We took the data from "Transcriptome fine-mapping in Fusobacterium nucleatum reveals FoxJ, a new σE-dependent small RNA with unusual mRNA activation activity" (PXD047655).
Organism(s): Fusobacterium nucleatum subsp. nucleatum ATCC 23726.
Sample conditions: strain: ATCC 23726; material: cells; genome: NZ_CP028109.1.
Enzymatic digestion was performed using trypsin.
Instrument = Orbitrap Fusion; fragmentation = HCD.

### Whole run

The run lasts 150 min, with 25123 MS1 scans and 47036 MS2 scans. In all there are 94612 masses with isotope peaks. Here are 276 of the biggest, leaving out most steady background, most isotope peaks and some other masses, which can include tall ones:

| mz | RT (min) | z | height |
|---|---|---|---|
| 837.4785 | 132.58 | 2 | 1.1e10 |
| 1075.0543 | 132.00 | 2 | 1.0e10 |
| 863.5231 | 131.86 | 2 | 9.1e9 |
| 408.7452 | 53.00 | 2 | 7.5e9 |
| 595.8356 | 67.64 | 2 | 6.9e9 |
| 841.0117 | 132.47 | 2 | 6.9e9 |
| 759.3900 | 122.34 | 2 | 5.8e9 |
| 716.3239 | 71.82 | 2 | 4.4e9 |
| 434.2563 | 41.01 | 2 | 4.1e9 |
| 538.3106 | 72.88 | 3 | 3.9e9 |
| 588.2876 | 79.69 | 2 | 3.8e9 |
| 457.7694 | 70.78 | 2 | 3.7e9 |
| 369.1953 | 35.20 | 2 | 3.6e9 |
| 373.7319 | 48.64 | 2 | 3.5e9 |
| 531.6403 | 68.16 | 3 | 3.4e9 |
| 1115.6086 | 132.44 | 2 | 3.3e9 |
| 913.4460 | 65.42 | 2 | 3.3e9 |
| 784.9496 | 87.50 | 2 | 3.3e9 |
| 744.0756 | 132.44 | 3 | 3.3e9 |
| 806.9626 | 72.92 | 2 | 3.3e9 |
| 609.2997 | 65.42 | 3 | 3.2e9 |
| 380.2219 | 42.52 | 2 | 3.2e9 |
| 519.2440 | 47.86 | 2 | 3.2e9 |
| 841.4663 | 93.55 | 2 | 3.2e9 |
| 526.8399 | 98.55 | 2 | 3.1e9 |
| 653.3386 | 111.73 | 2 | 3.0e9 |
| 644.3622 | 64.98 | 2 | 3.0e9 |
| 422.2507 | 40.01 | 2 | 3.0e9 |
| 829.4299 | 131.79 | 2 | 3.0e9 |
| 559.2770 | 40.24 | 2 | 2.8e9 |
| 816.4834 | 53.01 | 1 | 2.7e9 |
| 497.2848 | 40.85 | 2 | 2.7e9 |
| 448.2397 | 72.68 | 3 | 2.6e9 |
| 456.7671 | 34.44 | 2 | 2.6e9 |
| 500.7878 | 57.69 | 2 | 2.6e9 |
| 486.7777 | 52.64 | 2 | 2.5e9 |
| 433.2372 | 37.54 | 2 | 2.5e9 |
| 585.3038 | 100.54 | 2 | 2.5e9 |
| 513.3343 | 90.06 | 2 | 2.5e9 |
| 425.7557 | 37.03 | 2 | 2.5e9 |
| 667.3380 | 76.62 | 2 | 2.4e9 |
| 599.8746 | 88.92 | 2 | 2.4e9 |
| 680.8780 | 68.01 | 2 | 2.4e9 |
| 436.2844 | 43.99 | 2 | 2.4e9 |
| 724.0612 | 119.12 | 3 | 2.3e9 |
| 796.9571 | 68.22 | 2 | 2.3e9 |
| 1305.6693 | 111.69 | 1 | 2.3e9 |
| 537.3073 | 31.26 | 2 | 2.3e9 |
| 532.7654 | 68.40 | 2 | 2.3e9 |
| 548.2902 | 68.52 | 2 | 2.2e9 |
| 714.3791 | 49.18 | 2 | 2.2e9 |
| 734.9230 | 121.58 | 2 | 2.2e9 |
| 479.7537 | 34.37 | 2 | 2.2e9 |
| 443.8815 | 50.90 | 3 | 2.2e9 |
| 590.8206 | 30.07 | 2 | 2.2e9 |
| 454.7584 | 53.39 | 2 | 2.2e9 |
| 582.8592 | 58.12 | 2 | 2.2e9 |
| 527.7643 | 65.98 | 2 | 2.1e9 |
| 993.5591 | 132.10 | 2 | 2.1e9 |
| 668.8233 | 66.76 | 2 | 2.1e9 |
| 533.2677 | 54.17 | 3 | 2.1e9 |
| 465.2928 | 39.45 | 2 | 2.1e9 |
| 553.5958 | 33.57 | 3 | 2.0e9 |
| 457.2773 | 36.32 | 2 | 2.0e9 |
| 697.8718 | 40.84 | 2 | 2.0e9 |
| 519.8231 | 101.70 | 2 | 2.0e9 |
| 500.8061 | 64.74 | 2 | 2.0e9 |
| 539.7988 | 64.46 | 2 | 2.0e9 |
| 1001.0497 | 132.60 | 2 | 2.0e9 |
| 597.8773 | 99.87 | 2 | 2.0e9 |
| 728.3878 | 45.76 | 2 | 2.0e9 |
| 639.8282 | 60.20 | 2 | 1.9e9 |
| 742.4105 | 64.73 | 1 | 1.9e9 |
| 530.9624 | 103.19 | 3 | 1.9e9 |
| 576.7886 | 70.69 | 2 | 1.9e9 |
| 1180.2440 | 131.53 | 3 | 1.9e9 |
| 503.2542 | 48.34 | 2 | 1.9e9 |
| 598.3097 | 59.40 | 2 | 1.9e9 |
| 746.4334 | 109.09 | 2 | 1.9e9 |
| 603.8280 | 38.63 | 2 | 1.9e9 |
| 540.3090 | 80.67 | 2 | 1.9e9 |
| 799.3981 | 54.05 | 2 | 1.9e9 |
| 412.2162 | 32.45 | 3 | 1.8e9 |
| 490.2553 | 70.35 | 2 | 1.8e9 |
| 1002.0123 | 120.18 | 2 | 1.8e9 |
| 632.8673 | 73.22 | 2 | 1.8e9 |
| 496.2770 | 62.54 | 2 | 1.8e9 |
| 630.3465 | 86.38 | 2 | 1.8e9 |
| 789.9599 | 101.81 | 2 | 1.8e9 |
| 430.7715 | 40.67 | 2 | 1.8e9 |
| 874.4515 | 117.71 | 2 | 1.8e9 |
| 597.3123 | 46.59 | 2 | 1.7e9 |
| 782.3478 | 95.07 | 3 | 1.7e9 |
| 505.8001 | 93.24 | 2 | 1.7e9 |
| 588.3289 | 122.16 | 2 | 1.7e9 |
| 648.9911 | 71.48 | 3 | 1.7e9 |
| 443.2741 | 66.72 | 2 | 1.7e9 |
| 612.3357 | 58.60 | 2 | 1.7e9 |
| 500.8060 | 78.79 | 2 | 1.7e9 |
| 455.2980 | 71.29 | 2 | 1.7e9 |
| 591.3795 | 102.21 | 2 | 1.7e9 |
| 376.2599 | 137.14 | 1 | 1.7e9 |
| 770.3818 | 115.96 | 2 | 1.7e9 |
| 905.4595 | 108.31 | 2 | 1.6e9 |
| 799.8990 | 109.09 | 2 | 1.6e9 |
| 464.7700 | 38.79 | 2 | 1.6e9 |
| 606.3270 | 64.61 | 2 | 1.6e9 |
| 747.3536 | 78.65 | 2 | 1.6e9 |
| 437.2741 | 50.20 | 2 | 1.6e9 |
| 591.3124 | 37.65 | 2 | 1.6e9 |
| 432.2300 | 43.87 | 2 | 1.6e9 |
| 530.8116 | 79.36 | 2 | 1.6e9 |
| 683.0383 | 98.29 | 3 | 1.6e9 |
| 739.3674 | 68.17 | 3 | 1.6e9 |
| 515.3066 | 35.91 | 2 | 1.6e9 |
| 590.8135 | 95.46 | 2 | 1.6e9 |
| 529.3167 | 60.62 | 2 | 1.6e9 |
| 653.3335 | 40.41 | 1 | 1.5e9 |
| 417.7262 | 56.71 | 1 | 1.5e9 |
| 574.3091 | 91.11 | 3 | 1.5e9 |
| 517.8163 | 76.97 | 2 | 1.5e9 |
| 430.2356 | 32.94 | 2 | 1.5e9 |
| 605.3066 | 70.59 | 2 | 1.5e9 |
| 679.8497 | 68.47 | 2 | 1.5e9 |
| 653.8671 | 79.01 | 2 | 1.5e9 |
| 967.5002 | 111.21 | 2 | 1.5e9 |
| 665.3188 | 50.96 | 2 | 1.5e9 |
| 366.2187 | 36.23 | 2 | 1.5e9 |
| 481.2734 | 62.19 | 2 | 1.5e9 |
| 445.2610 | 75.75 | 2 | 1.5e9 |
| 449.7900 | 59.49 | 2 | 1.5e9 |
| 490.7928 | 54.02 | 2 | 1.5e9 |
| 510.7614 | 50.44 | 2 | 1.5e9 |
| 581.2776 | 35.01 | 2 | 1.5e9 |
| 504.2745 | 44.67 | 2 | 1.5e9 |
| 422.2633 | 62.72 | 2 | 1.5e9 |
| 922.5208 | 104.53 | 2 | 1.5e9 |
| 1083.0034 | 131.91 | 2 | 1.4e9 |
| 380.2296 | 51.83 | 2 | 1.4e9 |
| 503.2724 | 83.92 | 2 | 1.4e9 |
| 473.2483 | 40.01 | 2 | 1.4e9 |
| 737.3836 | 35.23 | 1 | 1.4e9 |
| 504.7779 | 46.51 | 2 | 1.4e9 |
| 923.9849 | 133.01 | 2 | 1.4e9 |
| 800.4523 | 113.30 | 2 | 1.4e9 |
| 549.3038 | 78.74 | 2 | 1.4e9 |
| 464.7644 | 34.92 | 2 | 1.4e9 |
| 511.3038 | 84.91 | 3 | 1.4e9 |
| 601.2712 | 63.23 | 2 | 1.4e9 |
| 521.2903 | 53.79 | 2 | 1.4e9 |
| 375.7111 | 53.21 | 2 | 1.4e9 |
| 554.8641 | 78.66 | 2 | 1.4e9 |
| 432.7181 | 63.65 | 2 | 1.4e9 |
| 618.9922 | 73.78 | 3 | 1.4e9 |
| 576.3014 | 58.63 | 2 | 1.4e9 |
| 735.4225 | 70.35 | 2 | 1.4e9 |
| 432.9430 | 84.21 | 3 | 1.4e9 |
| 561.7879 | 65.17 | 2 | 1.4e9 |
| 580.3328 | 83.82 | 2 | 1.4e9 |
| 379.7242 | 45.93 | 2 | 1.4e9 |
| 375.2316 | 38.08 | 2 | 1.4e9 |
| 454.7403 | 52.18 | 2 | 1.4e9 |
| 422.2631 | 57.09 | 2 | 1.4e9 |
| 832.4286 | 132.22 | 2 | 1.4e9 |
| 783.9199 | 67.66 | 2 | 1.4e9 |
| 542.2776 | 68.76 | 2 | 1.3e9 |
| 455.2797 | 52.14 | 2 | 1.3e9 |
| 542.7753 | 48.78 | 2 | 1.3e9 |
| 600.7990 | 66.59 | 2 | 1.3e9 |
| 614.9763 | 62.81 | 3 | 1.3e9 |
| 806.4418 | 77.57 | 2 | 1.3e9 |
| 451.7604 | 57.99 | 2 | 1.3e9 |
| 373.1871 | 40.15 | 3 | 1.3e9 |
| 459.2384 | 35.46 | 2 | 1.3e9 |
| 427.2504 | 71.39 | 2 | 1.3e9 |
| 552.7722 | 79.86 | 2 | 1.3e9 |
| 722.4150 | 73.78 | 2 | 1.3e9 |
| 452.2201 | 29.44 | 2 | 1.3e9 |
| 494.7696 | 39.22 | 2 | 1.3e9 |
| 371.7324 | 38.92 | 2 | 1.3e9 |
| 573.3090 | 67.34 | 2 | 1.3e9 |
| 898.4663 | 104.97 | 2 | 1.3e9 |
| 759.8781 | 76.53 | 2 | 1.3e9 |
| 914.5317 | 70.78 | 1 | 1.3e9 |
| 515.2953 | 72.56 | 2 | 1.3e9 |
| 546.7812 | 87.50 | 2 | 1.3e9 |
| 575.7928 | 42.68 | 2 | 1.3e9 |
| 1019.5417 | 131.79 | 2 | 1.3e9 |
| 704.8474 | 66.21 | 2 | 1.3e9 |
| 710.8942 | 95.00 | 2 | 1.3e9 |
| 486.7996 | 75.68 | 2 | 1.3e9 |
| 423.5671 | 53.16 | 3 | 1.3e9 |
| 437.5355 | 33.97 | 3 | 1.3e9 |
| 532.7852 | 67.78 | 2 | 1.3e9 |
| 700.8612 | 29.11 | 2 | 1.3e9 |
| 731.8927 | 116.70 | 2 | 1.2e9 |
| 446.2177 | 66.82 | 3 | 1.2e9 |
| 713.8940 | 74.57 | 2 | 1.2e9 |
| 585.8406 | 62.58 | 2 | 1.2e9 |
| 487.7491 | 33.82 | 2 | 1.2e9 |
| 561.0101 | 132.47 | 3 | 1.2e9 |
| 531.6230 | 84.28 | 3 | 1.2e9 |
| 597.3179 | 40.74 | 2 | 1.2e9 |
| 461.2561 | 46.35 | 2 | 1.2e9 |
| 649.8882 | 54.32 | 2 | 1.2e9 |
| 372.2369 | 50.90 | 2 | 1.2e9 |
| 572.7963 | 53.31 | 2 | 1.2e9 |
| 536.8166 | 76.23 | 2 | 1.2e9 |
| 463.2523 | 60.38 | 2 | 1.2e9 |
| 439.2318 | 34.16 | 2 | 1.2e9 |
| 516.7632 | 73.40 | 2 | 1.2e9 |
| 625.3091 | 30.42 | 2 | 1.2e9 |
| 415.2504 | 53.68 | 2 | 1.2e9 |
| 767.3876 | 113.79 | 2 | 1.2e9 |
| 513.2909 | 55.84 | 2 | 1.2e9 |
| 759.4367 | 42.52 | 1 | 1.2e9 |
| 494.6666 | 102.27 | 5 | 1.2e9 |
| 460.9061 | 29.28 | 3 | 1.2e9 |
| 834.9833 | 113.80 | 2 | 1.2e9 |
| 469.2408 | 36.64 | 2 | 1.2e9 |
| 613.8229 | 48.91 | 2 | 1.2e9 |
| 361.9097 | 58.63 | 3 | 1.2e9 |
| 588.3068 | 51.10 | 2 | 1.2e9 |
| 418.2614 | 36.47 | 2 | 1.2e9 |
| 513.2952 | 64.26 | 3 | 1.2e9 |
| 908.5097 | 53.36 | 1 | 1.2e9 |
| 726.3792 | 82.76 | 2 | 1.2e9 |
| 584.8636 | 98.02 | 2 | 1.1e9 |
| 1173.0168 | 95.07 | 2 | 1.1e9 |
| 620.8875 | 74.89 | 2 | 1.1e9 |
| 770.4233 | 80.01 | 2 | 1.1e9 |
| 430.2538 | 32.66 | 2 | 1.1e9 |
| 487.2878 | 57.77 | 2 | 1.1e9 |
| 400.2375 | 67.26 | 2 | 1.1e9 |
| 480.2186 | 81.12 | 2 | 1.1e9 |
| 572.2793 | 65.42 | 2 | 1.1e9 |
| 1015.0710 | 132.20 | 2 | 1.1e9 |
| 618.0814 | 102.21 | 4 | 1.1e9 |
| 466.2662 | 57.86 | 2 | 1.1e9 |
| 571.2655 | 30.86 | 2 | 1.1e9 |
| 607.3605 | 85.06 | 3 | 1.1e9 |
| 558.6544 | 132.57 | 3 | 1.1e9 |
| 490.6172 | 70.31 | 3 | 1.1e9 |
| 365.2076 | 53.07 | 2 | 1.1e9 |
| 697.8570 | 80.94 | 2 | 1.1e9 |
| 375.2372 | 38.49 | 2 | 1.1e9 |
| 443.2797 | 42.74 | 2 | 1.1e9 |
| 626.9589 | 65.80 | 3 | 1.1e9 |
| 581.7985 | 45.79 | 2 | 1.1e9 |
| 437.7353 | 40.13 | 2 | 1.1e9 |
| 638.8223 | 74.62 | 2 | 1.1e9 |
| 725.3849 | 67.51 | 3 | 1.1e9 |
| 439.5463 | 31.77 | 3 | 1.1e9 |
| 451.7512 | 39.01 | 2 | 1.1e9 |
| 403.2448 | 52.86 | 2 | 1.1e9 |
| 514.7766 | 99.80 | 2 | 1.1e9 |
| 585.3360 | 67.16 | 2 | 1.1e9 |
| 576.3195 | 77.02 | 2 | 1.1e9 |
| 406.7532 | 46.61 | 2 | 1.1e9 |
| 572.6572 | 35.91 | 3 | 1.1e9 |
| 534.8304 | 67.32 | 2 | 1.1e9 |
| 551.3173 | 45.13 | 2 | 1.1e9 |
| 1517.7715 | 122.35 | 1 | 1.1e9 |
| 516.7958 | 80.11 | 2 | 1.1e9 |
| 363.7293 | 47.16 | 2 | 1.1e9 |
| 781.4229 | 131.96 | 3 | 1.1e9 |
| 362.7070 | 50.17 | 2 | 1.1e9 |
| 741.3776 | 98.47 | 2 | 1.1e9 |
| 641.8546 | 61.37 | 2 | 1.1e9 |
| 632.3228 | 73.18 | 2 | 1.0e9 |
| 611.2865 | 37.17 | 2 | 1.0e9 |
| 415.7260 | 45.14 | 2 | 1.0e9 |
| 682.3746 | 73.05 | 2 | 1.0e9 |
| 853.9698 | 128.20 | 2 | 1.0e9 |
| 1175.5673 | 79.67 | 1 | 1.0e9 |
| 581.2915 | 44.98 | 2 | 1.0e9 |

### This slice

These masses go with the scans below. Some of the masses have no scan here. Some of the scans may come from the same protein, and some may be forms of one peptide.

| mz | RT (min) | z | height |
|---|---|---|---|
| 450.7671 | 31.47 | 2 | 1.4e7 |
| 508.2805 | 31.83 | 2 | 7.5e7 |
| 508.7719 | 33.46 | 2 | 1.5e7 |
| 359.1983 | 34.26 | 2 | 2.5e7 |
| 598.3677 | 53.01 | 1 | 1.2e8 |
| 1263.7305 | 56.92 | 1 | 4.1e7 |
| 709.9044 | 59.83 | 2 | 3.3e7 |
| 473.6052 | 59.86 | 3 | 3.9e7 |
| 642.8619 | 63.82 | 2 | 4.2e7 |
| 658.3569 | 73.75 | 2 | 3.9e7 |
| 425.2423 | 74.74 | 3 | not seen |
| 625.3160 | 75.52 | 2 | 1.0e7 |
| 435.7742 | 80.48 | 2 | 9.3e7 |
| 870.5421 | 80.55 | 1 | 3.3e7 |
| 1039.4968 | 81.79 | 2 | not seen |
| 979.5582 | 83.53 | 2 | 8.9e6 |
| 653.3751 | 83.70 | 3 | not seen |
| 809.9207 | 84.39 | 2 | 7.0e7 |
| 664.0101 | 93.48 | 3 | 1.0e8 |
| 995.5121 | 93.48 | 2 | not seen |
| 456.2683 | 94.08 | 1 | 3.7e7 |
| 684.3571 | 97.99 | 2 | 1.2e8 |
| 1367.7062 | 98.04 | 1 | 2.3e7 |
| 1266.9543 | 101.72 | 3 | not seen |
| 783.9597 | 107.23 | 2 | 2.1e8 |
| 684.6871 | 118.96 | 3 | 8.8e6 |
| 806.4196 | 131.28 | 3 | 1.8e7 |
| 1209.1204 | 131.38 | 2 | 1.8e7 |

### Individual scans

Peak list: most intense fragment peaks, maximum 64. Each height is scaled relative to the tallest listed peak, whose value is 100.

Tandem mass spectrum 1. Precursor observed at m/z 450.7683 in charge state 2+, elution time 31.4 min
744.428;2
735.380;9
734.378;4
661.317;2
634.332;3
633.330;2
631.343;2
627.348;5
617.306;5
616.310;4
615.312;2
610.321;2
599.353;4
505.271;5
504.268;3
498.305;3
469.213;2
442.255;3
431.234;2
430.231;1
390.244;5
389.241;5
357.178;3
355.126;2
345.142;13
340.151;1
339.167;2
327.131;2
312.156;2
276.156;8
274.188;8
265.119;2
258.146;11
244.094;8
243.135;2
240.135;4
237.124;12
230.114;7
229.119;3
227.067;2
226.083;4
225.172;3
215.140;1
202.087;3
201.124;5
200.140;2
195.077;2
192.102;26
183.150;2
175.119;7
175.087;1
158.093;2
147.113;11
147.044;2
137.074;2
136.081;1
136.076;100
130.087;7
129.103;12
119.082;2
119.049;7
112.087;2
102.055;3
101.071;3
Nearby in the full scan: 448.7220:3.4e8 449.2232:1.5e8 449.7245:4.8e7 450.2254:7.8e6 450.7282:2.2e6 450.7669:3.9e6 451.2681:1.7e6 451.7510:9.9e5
Ion assignments:
  175.12 y1+ +R
  274.19 y2+ +V
  631.34 y5+ +VEE
  744.43 y6+ +I
  498.31 b4+
  627.35 b5+ +E
  158.09 y1-NH3+
  610.32 b5-NH3+
  599.35 a5+
  442.26 precursor-NH3++
  102.06 imm(E)
  112.09 imm(R-NH3)
Call: RIVEEVR
How sure: 90%
From: Translation initiation factor IF-2 (infB, Q8R5Z1)

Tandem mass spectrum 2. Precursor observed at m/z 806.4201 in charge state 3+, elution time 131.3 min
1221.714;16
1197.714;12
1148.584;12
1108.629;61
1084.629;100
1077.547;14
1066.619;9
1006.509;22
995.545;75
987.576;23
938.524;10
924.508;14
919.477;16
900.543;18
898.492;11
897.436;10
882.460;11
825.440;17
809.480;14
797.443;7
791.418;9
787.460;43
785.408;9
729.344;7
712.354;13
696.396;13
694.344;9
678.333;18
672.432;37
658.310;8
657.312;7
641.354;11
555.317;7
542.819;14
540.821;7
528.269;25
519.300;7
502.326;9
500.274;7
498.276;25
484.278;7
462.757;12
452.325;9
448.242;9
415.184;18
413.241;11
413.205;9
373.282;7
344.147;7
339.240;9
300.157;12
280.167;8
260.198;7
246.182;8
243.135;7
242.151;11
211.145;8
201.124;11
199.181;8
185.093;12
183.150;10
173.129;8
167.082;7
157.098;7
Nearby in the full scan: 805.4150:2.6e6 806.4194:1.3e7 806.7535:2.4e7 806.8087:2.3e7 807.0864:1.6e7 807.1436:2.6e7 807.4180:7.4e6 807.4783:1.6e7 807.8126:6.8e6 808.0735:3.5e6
Ion assignments:
  246.18 y2+ +VK
  448.24 y4+ +SD
  678.33 y6+ +TE
  791.42 y7+ +I
  919.48 y9+ +GA
  1006.51 y10+ +S
  1077.55 y11+ +A
  1148.58 y12+ +A
  201.12 b2+ +LS
  658.31 b6+
  729.34 b7+ +A
  897.44 b9-H2O+
  173.13 a2+
Call: LSNDEVAVSIIQAASGAITESDVK
How sure: 90%
From: Translation initiation factor IF-2 (infB, Q8R5Z1)

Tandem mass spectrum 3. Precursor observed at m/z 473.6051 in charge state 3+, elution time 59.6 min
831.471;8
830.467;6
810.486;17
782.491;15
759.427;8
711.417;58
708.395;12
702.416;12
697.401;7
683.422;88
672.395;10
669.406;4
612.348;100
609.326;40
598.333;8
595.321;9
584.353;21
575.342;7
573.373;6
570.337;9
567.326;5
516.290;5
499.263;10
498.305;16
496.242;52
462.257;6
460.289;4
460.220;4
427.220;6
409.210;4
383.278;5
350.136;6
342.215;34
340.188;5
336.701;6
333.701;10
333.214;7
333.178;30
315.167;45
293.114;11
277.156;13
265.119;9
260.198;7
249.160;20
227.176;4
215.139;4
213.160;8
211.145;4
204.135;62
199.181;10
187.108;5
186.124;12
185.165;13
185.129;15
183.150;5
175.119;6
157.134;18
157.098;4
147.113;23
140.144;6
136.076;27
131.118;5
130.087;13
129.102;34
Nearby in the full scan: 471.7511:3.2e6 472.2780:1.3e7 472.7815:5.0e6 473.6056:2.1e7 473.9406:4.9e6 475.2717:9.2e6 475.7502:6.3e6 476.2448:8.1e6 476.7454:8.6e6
Ion assignments:
  147.11 y1+ +K
  204.14 y2+ +G
  333.18 y3+ +E
  496.24 y4+ +Y
  609.33 y5+ +I
  708.40 y6+ +V
  227.18 b2+ +IL
  383.28 b3+ +R
  498.31 b4+ +D
  612.35 b5+ +N
  711.42 b6+ +V
  810.49 b7+ +V
  129.10 y1-H2O+
  130.09 y1-NH3+
  186.12 y2-H2O+
  187.11 y2-NH3+
  315.17 y3-H2O+
  595.32 b5-NH3+
  199.18 a2+
  584.35 a5+
  683.42 a6+
  782.49 a7+
  185.17 int VI-CO
  213.16 int VI
  249.16 int IY-CO
  265.12 int YE-CO
  277.16 int IY
  293.11 int YE
  350.14 int YEG
  499.26 int LRDN
  136.08 imm(Y)
Call: ILRDNVVIYEGK
How sure: 99%
From: Translation initiation factor IF-2 (infB, Q8R5Z1)

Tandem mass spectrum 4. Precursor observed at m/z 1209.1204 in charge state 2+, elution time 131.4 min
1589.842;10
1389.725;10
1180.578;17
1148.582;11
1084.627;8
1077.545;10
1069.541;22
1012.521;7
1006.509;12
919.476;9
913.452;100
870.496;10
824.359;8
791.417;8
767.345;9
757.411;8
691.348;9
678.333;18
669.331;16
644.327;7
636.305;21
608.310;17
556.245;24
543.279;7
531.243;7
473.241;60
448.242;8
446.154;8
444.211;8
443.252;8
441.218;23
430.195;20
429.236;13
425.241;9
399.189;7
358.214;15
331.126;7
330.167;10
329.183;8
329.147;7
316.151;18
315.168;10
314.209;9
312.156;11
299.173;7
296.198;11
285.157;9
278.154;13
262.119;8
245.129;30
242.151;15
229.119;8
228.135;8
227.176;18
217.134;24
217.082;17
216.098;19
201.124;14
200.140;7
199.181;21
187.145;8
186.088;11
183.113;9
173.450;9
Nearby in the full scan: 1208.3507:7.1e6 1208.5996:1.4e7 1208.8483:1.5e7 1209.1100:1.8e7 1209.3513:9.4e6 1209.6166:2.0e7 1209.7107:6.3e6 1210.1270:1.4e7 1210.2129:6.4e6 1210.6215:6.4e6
The same neutral mass as scan 2, at another charge and at about the same time. Shared peaks include that scan's b2+, y4+, y6+, y7+, y9+, y10+, y11+ and y12+.
Ion assignments:
  448.24 y4+
  678.33 y6+ +TE
  791.42 y7+ +I
  919.48 y9+ +GA
  1006.51 y10+ +S
  1077.55 y11+ +A
  1148.58 y12+ +A
  1389.73 y14+ +IQ
  1589.84 y16+ +SI
  201.12 b2+ +LS
  315.17 b3+ +N
  430.20 b4+ +D
  183.11 b2-H2O+
Call: LSNDEVAVSIIQAASGAITESDVK
How sure: 99%
From: Translation initiation factor IF-2 (infB, Q8R5Z1)

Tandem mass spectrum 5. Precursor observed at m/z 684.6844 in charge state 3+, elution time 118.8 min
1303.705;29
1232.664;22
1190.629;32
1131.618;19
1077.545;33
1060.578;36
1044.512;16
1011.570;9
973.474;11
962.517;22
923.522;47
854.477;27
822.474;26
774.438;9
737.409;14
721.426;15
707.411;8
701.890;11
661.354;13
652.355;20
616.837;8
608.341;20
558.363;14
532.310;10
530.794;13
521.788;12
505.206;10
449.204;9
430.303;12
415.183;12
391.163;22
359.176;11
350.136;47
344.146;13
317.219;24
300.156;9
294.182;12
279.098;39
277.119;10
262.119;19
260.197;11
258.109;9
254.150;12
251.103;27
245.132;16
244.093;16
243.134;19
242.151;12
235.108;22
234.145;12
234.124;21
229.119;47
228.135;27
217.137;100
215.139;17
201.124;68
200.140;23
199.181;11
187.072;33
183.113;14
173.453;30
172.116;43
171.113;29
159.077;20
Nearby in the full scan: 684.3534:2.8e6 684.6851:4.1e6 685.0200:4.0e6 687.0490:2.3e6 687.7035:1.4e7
Ion assignments: nothing assigned
Call: no peptide assigned

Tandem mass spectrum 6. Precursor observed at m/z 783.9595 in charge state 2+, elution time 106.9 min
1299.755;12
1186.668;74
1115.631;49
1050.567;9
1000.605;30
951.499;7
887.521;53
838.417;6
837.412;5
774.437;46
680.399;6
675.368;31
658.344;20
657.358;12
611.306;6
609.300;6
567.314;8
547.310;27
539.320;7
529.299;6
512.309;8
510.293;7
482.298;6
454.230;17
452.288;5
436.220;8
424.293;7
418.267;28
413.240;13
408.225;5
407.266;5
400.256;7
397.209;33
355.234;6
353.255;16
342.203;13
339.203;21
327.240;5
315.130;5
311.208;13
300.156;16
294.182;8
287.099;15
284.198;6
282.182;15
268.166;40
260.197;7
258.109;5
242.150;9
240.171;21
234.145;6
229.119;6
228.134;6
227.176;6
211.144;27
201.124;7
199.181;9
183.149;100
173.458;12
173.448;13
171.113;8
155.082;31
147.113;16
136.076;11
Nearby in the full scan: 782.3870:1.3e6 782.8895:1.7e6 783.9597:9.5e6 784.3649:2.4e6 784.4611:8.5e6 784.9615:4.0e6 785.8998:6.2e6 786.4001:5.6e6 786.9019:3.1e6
Ion assignments:
  147.11 y1+ +K
  260.20 y2+ +L
  418.27 y4+ +GT
  547.31 y5+ +E
  675.37 y6+ +Q
  774.44 y7+ +V
  887.52 y8+ +L
  1000.61 y9+ +I
  1115.63 y10+ +D
  1186.67 y11+ +A
  1299.76 y12+ +I
  171.11 b2+ +IG
  268.17 b3+ +P
  452.29 b5+ +IA
  567.31 b6+ +D
  680.40 b7+ +I
  400.26 y4-H2O+
  529.30 y5-H2O+
  657.36 y6-H2O+
  658.34 y6-NH3+
  240.17 a3+
  424.29 a5+
  539.32 a6+
  155.08 int GP
  183.15 int PI-CO
  199.18 int IL-CO
  201.12 int DI-CO
  211.14 int PI
  227.18 int IL
  228.13 int VQ
  229.12 int DI
  258.11 int QE
  282.18 int PIA
  300.16 int IAD
  315.13 int QEG
  339.20 int GPIA
  342.20 int DIL
  397.21 int PIAD
  413.24 int IADI
  510.29 int PIADI
Call: IGPIADILVQEGTLK
How sure: 99%
From: Translation initiation factor IF-2 (infB, Q8R5Z1)

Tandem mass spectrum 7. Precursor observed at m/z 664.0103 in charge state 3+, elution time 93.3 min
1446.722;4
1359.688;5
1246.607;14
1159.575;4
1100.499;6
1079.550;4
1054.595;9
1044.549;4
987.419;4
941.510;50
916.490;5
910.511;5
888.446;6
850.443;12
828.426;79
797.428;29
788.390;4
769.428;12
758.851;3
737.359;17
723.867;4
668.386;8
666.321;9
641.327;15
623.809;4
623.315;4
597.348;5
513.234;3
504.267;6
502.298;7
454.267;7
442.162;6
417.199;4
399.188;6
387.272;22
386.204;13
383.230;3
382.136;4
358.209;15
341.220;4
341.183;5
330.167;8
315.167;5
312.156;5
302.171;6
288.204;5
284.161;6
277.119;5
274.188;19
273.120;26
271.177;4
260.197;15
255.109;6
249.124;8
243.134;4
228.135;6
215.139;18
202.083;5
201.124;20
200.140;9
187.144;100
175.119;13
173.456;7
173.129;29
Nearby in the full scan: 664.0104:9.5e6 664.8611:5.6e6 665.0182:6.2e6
Ion assignments:
  260.20 y2+ +LK
  504.27 y4+ +ED
  641.33 y5+ +H
  769.43 y6+ +K
  916.49 y7+ +F
  1044.55 y8+ +Q
  1159.58 y9+ +D
  1246.61 y10+ +S
  623.81 y10++
  1359.69 y11+ +L
  1446.72 y12+ +S
  723.87 y12++
  788.39 y13++ +E
  888.45 y15++ +SL
  215.14 b2+ +TI
  302.17 b3+ +S
  623.32 y5-H2O+
  284.16 b3-H2O+
  187.14 a2+
  312.16 int SLE-H2O
  330.17 int SLE
  382.14 int HED
  417.20 int SLES
Call: TISLESLSDQFKHEDLK
How sure: 99%
From: Translation initiation factor IF-2 (infB, Q8R5Z1)
Likely interfering peptide: ASNLIYYDVLR/2 at m/z 663.86, with y1+ 175.12, b3+ 273.12, y2+ 288.20, b4+ 386.20, y3+ 387.27, y4+ 502.30, y6+ 828.43, y7+ 941.51, y8+ 1054.60

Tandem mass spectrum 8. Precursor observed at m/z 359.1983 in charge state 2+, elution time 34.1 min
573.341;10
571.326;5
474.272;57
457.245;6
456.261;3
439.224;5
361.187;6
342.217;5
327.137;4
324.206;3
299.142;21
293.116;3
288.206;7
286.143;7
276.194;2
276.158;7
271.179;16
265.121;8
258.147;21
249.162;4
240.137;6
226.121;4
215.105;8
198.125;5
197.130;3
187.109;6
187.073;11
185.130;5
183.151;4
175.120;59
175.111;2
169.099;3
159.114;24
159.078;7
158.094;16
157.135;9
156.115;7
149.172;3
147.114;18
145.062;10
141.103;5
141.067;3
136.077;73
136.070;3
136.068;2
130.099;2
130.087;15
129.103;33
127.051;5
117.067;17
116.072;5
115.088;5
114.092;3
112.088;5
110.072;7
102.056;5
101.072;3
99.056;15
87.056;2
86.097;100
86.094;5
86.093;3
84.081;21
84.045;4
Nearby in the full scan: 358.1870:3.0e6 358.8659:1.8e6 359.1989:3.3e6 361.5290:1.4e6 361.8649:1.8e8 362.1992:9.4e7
Ion assignments:
  175.12 y1+ +R
  288.21 y2+ +L
  474.27 y4+ +DA
  573.34 y5+ +V
  145.06 b2+ +GS
  158.09 y1-NH3+
  271.18 y2-NH3+
  342.22 y3-NH3+
  456.26 y4-H2O+
  457.25 y4-NH3+
  127.05 b2-H2O+
  226.12 b3-H2O+
  117.07 a2+
  157.14 int AL-CO
  159.08 int DA-CO
  159.11 int SV-CO
  169.10 int SV-H2O
  185.13 int AL
  187.07 int DA
  187.11 int SV
  215.11 int VD
  286.14 int VDA
  86.10 imm(L/I)
  112.09 imm(R-NH3)
Call: GSVDALR
How sure: 50%
From: Translation initiation factor IF-2 (infB, Q8R5Z1), if the peptide is right

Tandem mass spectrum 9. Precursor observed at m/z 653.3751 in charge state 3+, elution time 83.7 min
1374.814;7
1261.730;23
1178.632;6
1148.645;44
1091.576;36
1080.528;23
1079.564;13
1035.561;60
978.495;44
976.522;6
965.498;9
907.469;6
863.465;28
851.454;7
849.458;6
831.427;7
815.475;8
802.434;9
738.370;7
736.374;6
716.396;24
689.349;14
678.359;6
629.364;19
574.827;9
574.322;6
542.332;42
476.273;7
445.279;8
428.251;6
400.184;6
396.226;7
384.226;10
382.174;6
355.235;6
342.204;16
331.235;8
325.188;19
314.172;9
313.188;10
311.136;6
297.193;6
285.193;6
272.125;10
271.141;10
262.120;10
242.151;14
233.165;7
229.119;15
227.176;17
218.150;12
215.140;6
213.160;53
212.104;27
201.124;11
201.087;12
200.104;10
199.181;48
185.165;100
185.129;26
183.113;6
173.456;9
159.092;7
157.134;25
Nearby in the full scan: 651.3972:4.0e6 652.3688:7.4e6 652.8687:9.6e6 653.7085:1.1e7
Ion assignments:
  815.48 y7+
  1035.56 y9+ +GY
  1148.65 y10+ +I
  574.83 y10++
  1261.73 y11+ +I
  1374.81 y12+ +I
  185.13 b2+ +LA
  314.17 b3+ +E
  428.25 y4-H2O+
  157.13 a2+
  200.10 int AAG
  242.15 int GAI
  271.14 int AAGA
  272.13 int AEA
  313.19 int AGAI
  355.24 int GAII
Call: LAEAAGAIIIGYNVRPTTK
How sure: 90%
From: Translation initiation factor IF-2 (infB, Q8R5Z1)
Likely interfering peptide: VIIDFSSPNIAK/2 at m/z 652.37, with b2+ 213.16, y2+ 218.15, y3+ 331.24, y4+ 445.28, y5+ 542.33, y6+ 629.36, y7+ 716.40, y8+ 863.47, y9+ 978.50, y10+ 1091.58

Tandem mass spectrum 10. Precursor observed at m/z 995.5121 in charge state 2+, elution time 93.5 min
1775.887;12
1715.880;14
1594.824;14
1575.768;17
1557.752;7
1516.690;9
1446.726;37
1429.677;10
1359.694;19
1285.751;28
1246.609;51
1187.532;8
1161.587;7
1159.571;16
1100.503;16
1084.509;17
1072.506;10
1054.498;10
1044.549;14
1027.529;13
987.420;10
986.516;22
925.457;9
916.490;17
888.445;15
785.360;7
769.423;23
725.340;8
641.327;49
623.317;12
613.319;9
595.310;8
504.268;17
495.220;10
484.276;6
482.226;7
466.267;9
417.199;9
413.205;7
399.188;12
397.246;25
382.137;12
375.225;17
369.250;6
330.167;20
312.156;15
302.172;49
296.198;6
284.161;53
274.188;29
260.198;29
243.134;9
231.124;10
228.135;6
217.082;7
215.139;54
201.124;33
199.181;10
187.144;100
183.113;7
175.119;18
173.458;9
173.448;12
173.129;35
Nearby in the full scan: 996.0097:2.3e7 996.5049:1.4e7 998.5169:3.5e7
The same neutral mass as scan 7, at another charge and at about the same time. The peaks in common include that scan's y6+, y7+, y8+, y9+, y10+, y11+, y12+ and y15++.
Ion assignments:
  260.20 y2+ +LK
  375.23 y3+ +D
  504.27 y4+ +E
  641.33 y5+ +H
  769.42 y6+ +K
  916.49 y7+ +F
  1044.55 y8+ +Q
  1159.57 y9+ +D
  1246.61 y10+ +S
  1359.69 y11+ +L
  1446.73 y12+ +S
  1575.77 y13+ +E
  1775.89 y15+ +SL
  888.45 y15++
  215.14 b2+ +TI
  302.17 b3+ +S
  623.32 y5-H2O+
  1027.53 y8-NH3+
  1557.75 y13-H2O+
  284.16 b3-H2O+
  397.25 b4-H2O+
  613.32 b6-H2O+
  187.14 a2+
  986.52 precursor-H2O++
  173.13 int IS-CO
  183.11 int IS-H2O
  201.12 int IS
  217.08 int ES
  243.13 int LE
  312.16 int SLE-H2O
  330.17 int SLE
  382.14 int HED
  417.20 int SLES
  495.22 int HEDL
Call: TISLESLSDQFKHEDLK
How sure: 99%
From: Translation initiation factor IF-2 (infB, Q8R5Z1)

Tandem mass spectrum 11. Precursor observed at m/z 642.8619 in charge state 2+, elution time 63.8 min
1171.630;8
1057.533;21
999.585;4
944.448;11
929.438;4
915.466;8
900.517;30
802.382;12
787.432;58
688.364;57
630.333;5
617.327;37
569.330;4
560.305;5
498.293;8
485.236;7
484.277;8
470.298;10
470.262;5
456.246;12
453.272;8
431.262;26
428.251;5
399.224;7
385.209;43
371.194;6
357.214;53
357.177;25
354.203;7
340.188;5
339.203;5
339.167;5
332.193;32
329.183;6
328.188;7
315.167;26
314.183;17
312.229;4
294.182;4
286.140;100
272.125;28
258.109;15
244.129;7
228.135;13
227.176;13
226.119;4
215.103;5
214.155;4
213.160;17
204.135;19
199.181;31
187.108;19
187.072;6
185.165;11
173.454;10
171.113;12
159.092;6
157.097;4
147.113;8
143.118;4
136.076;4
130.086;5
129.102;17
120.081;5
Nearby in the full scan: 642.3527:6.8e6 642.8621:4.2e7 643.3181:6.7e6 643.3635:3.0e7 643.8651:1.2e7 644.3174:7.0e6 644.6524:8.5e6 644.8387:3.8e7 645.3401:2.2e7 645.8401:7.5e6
Ion assignments:
  147.11 y1+ +K
  204.14 y2+ +G
  332.19 y3+ +Q
  431.26 y4+ +V
  560.31 y5+ +E
  617.33 y6+ +G
  688.36 y7+ +A
  787.43 y8+ +V
  900.52 y9+ +I
  999.59 y10+ +V
  1171.63 y12+ +GD
  171.11 b2+ +IG
  286.14 b3+ +D
  385.21 b4+ +V
  498.29 b5+ +I
  129.10 y1-H2O+
  130.09 y1-NH3+
  187.11 y2-NH3+
  314.18 y3-H2O+
  315.17 y3-NH3+
  143.12 a2+
  357.21 a4+
  470.30 a5+
  185.17 int VI-CO
  187.07 int GE
  213.16 int VI
  215.10 int DV
  228.14 int VQ
  258.11 int AGE
  272.13 int GDV
  312.23 int VIV
  328.19 int DVI
  339.17 int EVQ-H2O
  357.18 int EVQ
Call: IGDVIVAGEVQGK
How sure: 99%
From: Translation initiation factor IF-2 (infB, Q8R5Z1)

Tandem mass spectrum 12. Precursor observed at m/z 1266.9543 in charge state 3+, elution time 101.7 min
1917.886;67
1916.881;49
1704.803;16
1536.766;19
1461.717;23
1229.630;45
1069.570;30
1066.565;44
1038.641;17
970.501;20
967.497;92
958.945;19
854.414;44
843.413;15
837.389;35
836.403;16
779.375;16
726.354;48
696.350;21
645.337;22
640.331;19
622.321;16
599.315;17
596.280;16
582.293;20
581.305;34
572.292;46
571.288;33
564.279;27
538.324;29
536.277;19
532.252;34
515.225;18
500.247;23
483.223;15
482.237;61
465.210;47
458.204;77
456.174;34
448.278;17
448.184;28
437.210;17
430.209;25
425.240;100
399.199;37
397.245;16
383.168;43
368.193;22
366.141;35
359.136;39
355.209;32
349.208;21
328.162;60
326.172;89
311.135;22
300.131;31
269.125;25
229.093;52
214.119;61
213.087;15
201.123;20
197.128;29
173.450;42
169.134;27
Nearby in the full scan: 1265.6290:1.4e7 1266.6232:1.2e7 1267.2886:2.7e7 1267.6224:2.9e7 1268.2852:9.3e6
Ion assignments:
  355.21 y3+ +HAK
  726.35 y6+ +NEQ
  854.41 y7+ +Q
  967.50 y8+ +I
  1066.57 y9+ +V
  1229.63 y10+ +Y
  1461.72 y12+ +TM
  1704.80 y15+ +AGD
  1916.88 y17+ +PD
  958.95 y17++
  214.12 b2+ +VN
  328.16 b3+ +N
  399.20 b4+ +A
  500.25 b5+ +T
  599.32 b6+ +V
  201.12 y2-NH3+
  836.40 y7-H2O+
  837.39 y7-NH3+
  311.14 b3-NH3+
  482.24 b5-H2O+
  483.22 b5-NH3+
  581.31 b6-H2O+
  582.29 b6-NH3+
  300.13 int NNA
  326.17 int PVE
  425.24 int PVEV
  456.17 int PDAGD
  538.32 int PVEVI
  1917.89 y17+ isotope
Call: VNNATVSQPVEVIGFNNVPDAGDTMYVIQNEQHAK
How sure: 90%
From: Translation initiation factor IF-2 (infB, Q8R5Z1)

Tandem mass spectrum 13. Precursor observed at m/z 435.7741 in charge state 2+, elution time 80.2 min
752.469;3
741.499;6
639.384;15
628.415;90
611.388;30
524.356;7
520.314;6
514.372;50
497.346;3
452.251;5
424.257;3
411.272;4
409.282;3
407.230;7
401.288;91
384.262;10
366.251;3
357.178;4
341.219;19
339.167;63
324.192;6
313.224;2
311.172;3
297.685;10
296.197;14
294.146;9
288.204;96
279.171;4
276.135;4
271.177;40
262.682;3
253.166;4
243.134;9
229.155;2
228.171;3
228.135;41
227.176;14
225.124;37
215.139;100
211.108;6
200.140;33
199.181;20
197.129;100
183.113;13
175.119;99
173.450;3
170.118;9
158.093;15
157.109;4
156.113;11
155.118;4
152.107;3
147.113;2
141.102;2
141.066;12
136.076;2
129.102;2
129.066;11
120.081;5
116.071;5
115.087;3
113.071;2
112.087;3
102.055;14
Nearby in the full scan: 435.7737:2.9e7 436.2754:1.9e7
Ion assignments:
  175.12 y1+ +R
  288.20 y2+ +L
  401.29 y3+ +I
  514.37 y4+ +L
  628.42 y5+ +N
  741.50 y6+ +L
  243.13 b2+ +EL
  357.18 b3+ +N
  157.11 y1-H2O+
  158.09 y1-NH3+
  271.18 y2-NH3+
  384.26 y3-NH3+
  497.35 y4-NH3+
  611.39 y5-NH3+
  225.12 b2-H2O+
  339.17 b3-H2O+
  452.25 b4-H2O+
  102.06 a1+
  215.14 a2+
  199.18 int LI-CO
  200.14 int LN-CO
  227.18 int LI
  228.14 int LN
  341.22 int LNL
  112.09 imm(R-NH3)
Call: ELNLILR
How sure: 99%
From: Translation initiation factor IF-2 (infB, Q8R5Z1)

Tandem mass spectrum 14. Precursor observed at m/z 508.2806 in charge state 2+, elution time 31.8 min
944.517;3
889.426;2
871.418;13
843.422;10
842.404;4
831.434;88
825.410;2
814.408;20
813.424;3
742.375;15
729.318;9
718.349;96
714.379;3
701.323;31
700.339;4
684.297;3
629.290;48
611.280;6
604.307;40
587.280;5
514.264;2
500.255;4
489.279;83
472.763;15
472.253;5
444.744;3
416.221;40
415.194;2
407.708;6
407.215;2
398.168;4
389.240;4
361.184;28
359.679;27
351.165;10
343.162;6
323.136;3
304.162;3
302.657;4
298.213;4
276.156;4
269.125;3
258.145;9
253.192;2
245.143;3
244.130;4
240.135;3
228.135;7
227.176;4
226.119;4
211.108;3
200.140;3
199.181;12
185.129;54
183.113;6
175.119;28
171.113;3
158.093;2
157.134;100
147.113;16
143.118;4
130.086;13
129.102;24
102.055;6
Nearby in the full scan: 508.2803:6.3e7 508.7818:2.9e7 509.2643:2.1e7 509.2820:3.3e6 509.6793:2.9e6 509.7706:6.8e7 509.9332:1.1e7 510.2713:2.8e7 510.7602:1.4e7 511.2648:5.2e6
Ion assignments:
  175.12 y1+ +R
  304.16 y2+ +E
  361.18 y3+ +G
  489.28 y4+ +K
  245.14 y4++
  604.31 y5+ +D
  302.66 y5++
  718.35 y6+ +N
  359.68 y6++
  831.43 y7+ +L
  416.22 y7++
  944.52 y8+ +L
  472.76 y8++
  185.13 b2+ +AL
  298.21 b3+ +L
  158.09 y1-NH3+
  472.25 y4-NH3+
  587.28 y5-NH3+
  700.34 y6-H2O+
  701.32 y6-NH3+
  351.17 y6-NH3++
  813.42 y7-H2O+
  814.41 y7-NH3+
  407.22 y7-H2O++
  407.71 y7-NH3++
  157.13 a2+
  199.18 int LL-CO
  200.14 int LN-CO
  227.18 int LL
  228.14 int LN
  244.13 int DK
  343.16 int LND
  415.19 int NDKG
  102.06 imm(E)
Call: ALLNDKGER
How sure: 99%
From: Translation initiation factor IF-2 (infB, Q8R5Z1)

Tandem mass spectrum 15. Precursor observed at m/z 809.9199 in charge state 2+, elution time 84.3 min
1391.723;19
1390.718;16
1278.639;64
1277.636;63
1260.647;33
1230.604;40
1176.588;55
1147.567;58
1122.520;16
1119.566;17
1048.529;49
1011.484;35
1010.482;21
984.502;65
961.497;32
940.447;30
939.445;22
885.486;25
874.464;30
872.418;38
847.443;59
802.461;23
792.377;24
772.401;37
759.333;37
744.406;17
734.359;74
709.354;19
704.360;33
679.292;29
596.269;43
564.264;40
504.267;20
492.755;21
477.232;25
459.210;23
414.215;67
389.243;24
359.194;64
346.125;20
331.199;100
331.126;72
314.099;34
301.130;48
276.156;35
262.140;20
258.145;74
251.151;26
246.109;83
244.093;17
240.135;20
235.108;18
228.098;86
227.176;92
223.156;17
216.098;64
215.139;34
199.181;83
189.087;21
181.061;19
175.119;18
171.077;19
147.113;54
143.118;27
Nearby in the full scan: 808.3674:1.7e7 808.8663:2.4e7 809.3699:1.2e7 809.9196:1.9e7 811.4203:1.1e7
Ion assignments:
  147.11 y1+ +K
  276.16 y2+ +E
  389.24 y3+ +I
  504.27 y4+ +D
  734.36 y6+ +TE
  847.44 y7+ +I
  984.50 y8+ +H
  492.76 y8++
  1147.57 y9+ +Y
  1260.65 y10+ +I
  189.09 b2+ +TS
  246.11 b3+ +G
  359.19 b4+ +I
  772.40 b7+ +IYH
  885.49 b8+ +I
  1230.60 b11+ +TED
  258.15 y2-H2O+
  171.08 b2-H2O+
  228.10 b3-H2O+
  331.20 a4+
  744.41 a7+
  346.13 int TED
  414.22 int IYH
  459.21 int ITED
Call: TSGIIYHITEDIEK
How sure: 99%
From: Translation initiation factor IF-2 (infB, Q8R5Z1)

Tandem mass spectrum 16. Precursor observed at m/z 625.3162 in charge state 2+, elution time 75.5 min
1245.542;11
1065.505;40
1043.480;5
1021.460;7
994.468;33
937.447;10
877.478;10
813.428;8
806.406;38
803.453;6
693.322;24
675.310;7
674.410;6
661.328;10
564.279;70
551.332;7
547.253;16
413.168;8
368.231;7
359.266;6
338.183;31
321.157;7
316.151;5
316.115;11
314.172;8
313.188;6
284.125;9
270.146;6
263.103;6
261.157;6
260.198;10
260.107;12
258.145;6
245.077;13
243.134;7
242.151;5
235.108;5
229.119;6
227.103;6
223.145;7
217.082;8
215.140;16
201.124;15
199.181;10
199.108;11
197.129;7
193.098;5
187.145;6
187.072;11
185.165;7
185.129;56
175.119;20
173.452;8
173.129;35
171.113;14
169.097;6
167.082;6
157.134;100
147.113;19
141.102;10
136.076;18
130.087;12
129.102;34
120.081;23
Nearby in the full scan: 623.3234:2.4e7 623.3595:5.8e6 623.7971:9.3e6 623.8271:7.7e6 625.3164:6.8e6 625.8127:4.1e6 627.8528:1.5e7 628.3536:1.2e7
Ion assignments:
  175.12 y1+ +R
  338.18 y2+ +Y
  564.28 y4+ +PE
  693.32 y5+ +E
  806.41 y6+ +L
  937.45 y7+ +M
  994.47 y8+ +G
  1065.51 y9+ +A
  185.13 b2+ +AL
  313.19 b4+ +AG
  321.16 y2-NH3+
  547.25 y4-NH3+
  675.31 y5-H2O+
  157.13 a2+
  199.11 int EP-CO
  215.14 int LE-CO
  227.10 int EP
  242.15 int LAG
  243.13 int LE
  260.11 int AGM
  136.08 imm(Y)
Call: ALAGMLEPEYR
How sure: 99%
From: Translation initiation factor IF-2 (infB, Q8R5Z1)

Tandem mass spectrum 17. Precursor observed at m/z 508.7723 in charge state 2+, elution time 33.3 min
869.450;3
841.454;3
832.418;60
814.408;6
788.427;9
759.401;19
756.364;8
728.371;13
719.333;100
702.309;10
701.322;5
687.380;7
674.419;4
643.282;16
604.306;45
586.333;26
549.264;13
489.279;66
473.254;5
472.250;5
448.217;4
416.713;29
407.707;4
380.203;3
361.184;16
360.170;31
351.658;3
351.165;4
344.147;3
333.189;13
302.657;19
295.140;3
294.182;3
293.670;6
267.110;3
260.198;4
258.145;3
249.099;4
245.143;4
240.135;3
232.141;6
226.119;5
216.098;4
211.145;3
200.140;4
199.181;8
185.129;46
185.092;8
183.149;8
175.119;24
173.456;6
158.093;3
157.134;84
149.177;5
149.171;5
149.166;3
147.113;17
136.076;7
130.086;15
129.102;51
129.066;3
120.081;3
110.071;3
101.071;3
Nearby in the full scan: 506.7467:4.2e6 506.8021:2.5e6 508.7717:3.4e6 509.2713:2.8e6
Relative to scan 14, the neutral mass is about 0.98 Da heavier. Recurring here: that scan's b2+, y1+, y3+, y4+, y4++, y5+ and y5++. Moved by the same mass, divided by the ion's charge: that scan's y6+ to 719.33, y6++ to 360.17, y7+ to 832.42, y7++ to 416.71, y8++ to 473.25.
Ion assignments:
  175.12 y1+ +R
  361.18 y3+ +GE
  489.28 y4+ +K
  245.14 y4++
  604.31 y5+ +D
  302.66 y5++
  719.33 y6+ +N[Deamidated]
  360.17 y6++
  832.42 y7+ +L
  416.71 y7++
  473.25 y8++ +L
  185.13 b2+ +AL
  158.09 y1-NH3+
  472.25 y4-NH3+
  701.32 y6-H2O+
  702.31 y6-NH3+
  351.17 y6-H2O++
  351.66 y6-NH3++
  814.41 y7-H2O+
  407.71 y7-H2O++
  157.13 a2+
  344.15 int LN[Deamidated]D
Call: ALLN[Deamidated]DKGER
How sure: 99%
From: Translation initiation factor IF-2 (infB, Q8R5Z1)

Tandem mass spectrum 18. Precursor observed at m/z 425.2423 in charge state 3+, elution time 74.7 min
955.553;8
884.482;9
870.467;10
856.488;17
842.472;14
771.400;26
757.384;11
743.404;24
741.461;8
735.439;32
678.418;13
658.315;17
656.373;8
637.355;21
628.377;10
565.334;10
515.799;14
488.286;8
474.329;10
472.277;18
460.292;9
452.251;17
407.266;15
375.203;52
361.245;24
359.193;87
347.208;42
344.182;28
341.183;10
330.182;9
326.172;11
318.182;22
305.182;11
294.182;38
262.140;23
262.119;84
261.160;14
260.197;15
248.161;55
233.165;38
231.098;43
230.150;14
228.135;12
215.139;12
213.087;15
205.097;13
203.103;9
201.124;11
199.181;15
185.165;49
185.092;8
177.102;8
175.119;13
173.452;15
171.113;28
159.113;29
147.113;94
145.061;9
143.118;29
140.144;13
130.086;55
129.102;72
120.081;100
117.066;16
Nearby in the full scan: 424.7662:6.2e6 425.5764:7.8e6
Ion assignments:
  147.11 y1+ +K
  260.20 y2+ +L
  515.80 y9++
  565.33 y10++ +V
  145.06 b2+ +GS
  129.10 y1-H2O+
  130.09 y1-NH3+
  117.07 a2+
Call: GSVDALRDSLLK
How sure: 80%
From: Translation initiation factor IF-2 (infB, Q8R5Z1), if the peptide is right
Likely interfering peptide: LGGFLITK/2 at m/z 424.77, with b2+ 171.11, b3+ 228.14, y2+ 248.16, y3+ 361.25, b4+ 375.20, y4+ 474.33, b5+ 488.29, y6+ 678.42, y7+ 735.44

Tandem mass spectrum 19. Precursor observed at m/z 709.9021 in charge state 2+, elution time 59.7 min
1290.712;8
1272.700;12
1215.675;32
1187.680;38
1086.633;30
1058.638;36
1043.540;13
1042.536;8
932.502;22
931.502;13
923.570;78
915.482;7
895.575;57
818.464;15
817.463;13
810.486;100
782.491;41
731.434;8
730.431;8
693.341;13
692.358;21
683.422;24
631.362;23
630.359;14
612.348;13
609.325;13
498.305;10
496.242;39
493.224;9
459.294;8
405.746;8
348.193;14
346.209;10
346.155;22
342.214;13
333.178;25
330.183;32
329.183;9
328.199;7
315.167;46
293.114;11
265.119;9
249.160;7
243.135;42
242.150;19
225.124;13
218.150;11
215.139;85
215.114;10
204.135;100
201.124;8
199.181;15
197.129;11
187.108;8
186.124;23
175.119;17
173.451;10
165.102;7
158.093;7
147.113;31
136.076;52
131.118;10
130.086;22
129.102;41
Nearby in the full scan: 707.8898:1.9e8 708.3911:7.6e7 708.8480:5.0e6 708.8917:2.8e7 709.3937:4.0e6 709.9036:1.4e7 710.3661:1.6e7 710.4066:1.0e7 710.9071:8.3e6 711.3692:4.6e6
The same neutral mass as scan 3, at another charge and at about the same time. The peaks in common include that scan's b4+, b5+, b7+, y1+, y2+, y3+, y4+ and y5+.
Ion assignments:
  147.11 y1+ +K
  204.14 y2+ +G
  333.18 y3+ +E
  496.24 y4+ +Y
  609.33 y5+ +I
  498.31 b4+
  612.35 b5+ +N
  810.49 b7+ +VV
  405.75 b7++
  923.57 b8+ +I
  1086.63 b9+ +Y
  1215.68 b10+ +E
  1272.70 b11+ +G
  129.10 y1-H2O+
  130.09 y1-NH3+
  186.12 y2-H2O+
  187.11 y2-NH3+
  315.17 y3-H2O+
  199.18 a2+
  782.49 a7+
  895.58 a8+
  1058.64 a9+
  1187.68 a10+
  265.12 int YE-CO
  293.11 int YE
  136.08 imm(Y)
Call: ILRDNVVIYEGK
How sure: 99%
From: Translation initiation factor IF-2 (infB, Q8R5Z1)

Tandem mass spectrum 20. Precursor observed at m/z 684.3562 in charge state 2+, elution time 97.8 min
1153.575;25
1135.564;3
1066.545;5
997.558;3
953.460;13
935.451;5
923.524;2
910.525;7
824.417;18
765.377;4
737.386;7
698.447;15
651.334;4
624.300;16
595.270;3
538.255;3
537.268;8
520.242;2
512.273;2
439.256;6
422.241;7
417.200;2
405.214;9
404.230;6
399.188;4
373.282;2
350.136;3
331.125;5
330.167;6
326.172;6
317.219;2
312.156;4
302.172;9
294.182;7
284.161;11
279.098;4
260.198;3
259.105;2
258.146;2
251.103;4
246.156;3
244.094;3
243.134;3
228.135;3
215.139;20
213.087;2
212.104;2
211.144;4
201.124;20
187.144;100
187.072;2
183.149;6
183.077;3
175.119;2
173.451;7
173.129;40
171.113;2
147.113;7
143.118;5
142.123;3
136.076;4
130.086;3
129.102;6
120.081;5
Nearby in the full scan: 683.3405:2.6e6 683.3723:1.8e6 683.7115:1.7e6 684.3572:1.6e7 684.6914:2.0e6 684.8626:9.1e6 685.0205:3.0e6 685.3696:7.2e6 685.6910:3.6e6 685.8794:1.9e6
Relative to scan 7, this peptide measures about 622.31 Da lighter. The peaks in common include scan 7's b2+ and b3+. Shifted by that mass: that scan's y6+ to 147.11 (y1+ here), y7+ to 294.18 (y2+ here), y8+ to 422.24 (y3+ here), y9+ to 537.27 (y4+ here), y10+ to 624.30 (y5+ here).
Ion assignments:
  147.11 y1+ +K
  294.18 y2+ +F
  422.24 y3+ +Q
  537.27 y4+ +D
  624.30 y5+ +S
  737.39 y6+ +L
  824.42 y7+ +S
  953.46 y8+ +E
  1066.55 y9+ +L
  1153.58 y10+ +S
  215.14 b2+ +TI
  302.17 b3+ +S
  129.10 y1-H2O+
  130.09 y1-NH3+
  404.23 y3-H2O+
  405.21 y3-NH3+
  520.24 y4-NH3+
  935.45 y8-H2O+
  1135.56 y10-H2O+
  284.16 b3-H2O+
  187.14 a2+
  243.13 int LE
  244.09 int DQ
  312.16 int SLE-H2O
  330.17 int SLE
  331.13 int SDQ
  417.20 int SLES
  120.08 imm(F)
Call: TISLESLSDQFK
How sure: 99%
From: Translation initiation factor IF-2 (infB, Q8R5Z1)
Likely interfering peptide: SLGNSPDPLDLIK/2 at m/z 684.87, with b2+ 201.12, b3+ 258.15, y2+ 260.20, y3+ 373.28, y6+ 698.45, y8+ 910.53, y9+ 997.56

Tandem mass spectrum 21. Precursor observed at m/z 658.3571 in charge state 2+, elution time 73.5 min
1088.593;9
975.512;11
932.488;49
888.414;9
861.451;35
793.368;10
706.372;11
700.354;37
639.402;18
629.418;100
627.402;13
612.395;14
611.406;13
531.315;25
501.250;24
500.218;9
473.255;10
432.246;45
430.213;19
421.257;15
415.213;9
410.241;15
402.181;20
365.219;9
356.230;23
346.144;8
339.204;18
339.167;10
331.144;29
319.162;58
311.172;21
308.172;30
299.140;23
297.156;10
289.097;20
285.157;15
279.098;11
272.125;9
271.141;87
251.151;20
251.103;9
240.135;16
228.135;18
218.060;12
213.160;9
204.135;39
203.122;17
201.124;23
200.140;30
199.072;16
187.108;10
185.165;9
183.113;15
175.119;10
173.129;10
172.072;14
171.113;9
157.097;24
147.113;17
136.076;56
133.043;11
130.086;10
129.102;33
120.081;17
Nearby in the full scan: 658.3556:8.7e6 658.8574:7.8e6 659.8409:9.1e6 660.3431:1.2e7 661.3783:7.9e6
Ion assignments:
  147.11 y1+ +K
  204.14 y2+ +G
  319.16 y3+ +D
  432.25 y4+ +I
  531.32 y5+ +V
  861.45 y8+ +GC[Carbamidomethyl]I
  932.49 y9+ +A
  157.10 b2+ +VG
  271.14 b3+ +N
  130.09 y1-NH3+
  187.11 y2-NH3+
  129.10 a2+
  285.16 int GNI
  289.10 int AGC[Carbamidomethyl]
  331.14 int GC[Carbamidomethyl]I
  402.18 int IAGC[Carbamidomethyl]
  430.21 int GC[Carbamidomethyl]IV
  133.04 imm(C(cam))
Call: VGNIAGC[Carbamidomethyl]IVIDGK
How sure: 99%
From: Translation initiation factor IF-2 (infB, Q8R5Z1)

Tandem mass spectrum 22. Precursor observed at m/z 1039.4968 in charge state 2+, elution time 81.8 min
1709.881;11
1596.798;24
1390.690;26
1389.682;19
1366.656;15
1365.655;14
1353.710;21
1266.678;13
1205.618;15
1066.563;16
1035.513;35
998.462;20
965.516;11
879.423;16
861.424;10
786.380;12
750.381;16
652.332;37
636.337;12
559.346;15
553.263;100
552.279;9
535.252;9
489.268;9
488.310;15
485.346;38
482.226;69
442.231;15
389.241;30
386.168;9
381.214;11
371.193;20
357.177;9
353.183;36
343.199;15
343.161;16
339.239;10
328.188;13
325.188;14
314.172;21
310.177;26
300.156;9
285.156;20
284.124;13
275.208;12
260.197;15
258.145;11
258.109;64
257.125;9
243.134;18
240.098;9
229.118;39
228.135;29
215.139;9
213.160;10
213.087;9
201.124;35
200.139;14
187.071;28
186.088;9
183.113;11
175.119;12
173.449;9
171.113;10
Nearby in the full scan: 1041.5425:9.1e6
Ion assignments:
  260.20 y2+ +IK
  489.27 y4+ +ND
  636.34 y5+ +F
  750.38 y6+ +N
  879.42 y7+ +E
  1035.51 y9+ +GV
  1205.62 y11+ +GL
  1365.66 y12+ +C[Carbamidomethyl]
  229.12 b2+ +EV
  328.19 b3+ +V
  310.18 b3-H2O+
  381.21 b4-H2O+
  201.12 a2+
  228.14 int VAG
  257.13 int AGQ
  343.16 int VEN
  386.17 int AGQE
  1366.66 y12+ isotope
Call: EVVAGQEC[Carbamidomethyl]GLGVENFNDIK
How sure: 99%
From: Translation initiation factor IF-2 (infB, Q8R5Z1)

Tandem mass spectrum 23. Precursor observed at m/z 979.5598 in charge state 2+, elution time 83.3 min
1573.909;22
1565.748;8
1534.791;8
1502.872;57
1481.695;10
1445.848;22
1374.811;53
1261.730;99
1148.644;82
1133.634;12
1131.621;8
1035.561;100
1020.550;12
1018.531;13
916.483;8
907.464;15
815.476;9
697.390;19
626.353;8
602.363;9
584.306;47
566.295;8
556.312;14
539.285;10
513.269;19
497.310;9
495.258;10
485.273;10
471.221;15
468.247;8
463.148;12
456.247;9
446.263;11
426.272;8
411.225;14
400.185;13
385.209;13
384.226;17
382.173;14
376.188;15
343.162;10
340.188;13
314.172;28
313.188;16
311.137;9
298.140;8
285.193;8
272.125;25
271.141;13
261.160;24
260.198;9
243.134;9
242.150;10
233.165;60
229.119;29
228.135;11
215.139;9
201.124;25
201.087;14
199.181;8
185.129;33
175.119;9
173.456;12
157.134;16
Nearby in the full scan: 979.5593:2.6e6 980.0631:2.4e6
Same neutral mass as scan 9, at another charge and at about the same time. The peaks in common include that scan's b2+, b3+, y7+, y9+, y10+, y11+ and y12+.
Ion assignments:
  446.26 y4+
  602.36 y5+ +R
  815.48 y7+ +NV
  1035.56 y9+ +GY
  1148.64 y10+ +I
  1261.73 y11+ +I
  1374.81 y12+ +I
  1445.85 y13+ +A
  1502.87 y14+ +G
  1573.91 y15+ +A
  185.13 b2+ +LA
  314.17 b3+ +E
  385.21 b4+ +A
  456.25 b5+ +A
  513.27 b6+ +G
  584.31 b7+ +A
  697.39 b8+ +I
  1018.53 y9-NH3+
  1131.62 y10-NH3+
  495.26 b6-H2O+
  566.30 b7-H2O+
  157.13 a2+
  485.27 a6+
  556.31 a7+
  201.09 int AE
  242.15 int GAI
  271.14 int AAGA
  272.13 int AEA
  313.19 int AGAI
  343.16 int AEAA
Call: LAEAAGAIIIGYNVRPTTK
How sure: 99%
From: Translation initiation factor IF-2 (infB, Q8R5Z1)

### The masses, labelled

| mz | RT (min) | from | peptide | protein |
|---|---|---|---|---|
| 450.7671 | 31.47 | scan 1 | RIVEEVR | infB |
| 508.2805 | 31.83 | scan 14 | ALLNDKGER | infB |
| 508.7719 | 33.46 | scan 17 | ALLN[Deamidated]DKGER | infB |
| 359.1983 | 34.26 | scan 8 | GSVDALR (uncertain) | infB, if the peptide is right |
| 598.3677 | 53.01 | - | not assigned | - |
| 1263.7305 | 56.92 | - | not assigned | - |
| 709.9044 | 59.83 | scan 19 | ILRDNVVIYEGK | infB |
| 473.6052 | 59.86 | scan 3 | ILRDNVVIYEGK | infB |
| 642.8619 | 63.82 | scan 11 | IGDVIVAGEVQGK | infB |
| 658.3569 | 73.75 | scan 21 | VGNIAGC[Carbamidomethyl]IVIDGK | infB |
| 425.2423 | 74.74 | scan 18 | GSVDALRDSLLK (uncertain) | infB, if the peptide is right |
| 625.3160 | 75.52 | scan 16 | ALAGMLEPEYR | infB |
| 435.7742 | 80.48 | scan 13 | ELNLILR | infB |
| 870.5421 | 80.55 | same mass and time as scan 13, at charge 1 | ELNLILR | infB |
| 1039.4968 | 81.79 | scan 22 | EVVAGQEC[Carbamidomethyl]GLGVENFNDIK | infB |
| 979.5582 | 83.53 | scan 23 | LAEAAGAIIIGYNVRPTTK | infB |
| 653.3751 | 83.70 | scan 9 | LAEAAGAIIIGYNVRPTTK | infB |
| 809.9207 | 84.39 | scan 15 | TSGIIYHITEDIEK | infB |
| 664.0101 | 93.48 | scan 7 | TISLESLSDQFKHEDLK | infB |
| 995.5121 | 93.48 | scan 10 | TISLESLSDQFKHEDLK | infB |
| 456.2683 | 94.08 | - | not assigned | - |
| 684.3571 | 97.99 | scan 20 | TISLESLSDQFK | infB |
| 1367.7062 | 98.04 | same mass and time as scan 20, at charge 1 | TISLESLSDQFK | infB |
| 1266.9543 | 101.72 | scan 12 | VNNATVSQPVEVIGFNNVPDAGDTMYVIQNEQHAK | infB |
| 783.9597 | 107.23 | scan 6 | IGPIADILVQEGTLK | infB |
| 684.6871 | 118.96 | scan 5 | not assigned | - |
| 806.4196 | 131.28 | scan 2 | LSNDEVAVSIIQAASGAITESDVK | infB |
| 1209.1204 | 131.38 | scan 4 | LSNDEVAVSIIQAASGAITESDVK | infB |

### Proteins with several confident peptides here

- Scans 1, 2, 3, 4, 6, 7, 9, 10, 11, 12, 13, 14, 15, 16, 17, 19, 20, 21, 22 and 23: 15 peptides of Translation initiation factor IF-2 (infB, Q8R5Z1). These scans cover residues 426-453, 456-506, 518-541, 558-600, 614-638, 656-668, 677-688 and 701-719 of its 737 residues. Scans 8 and 18 may belong here too.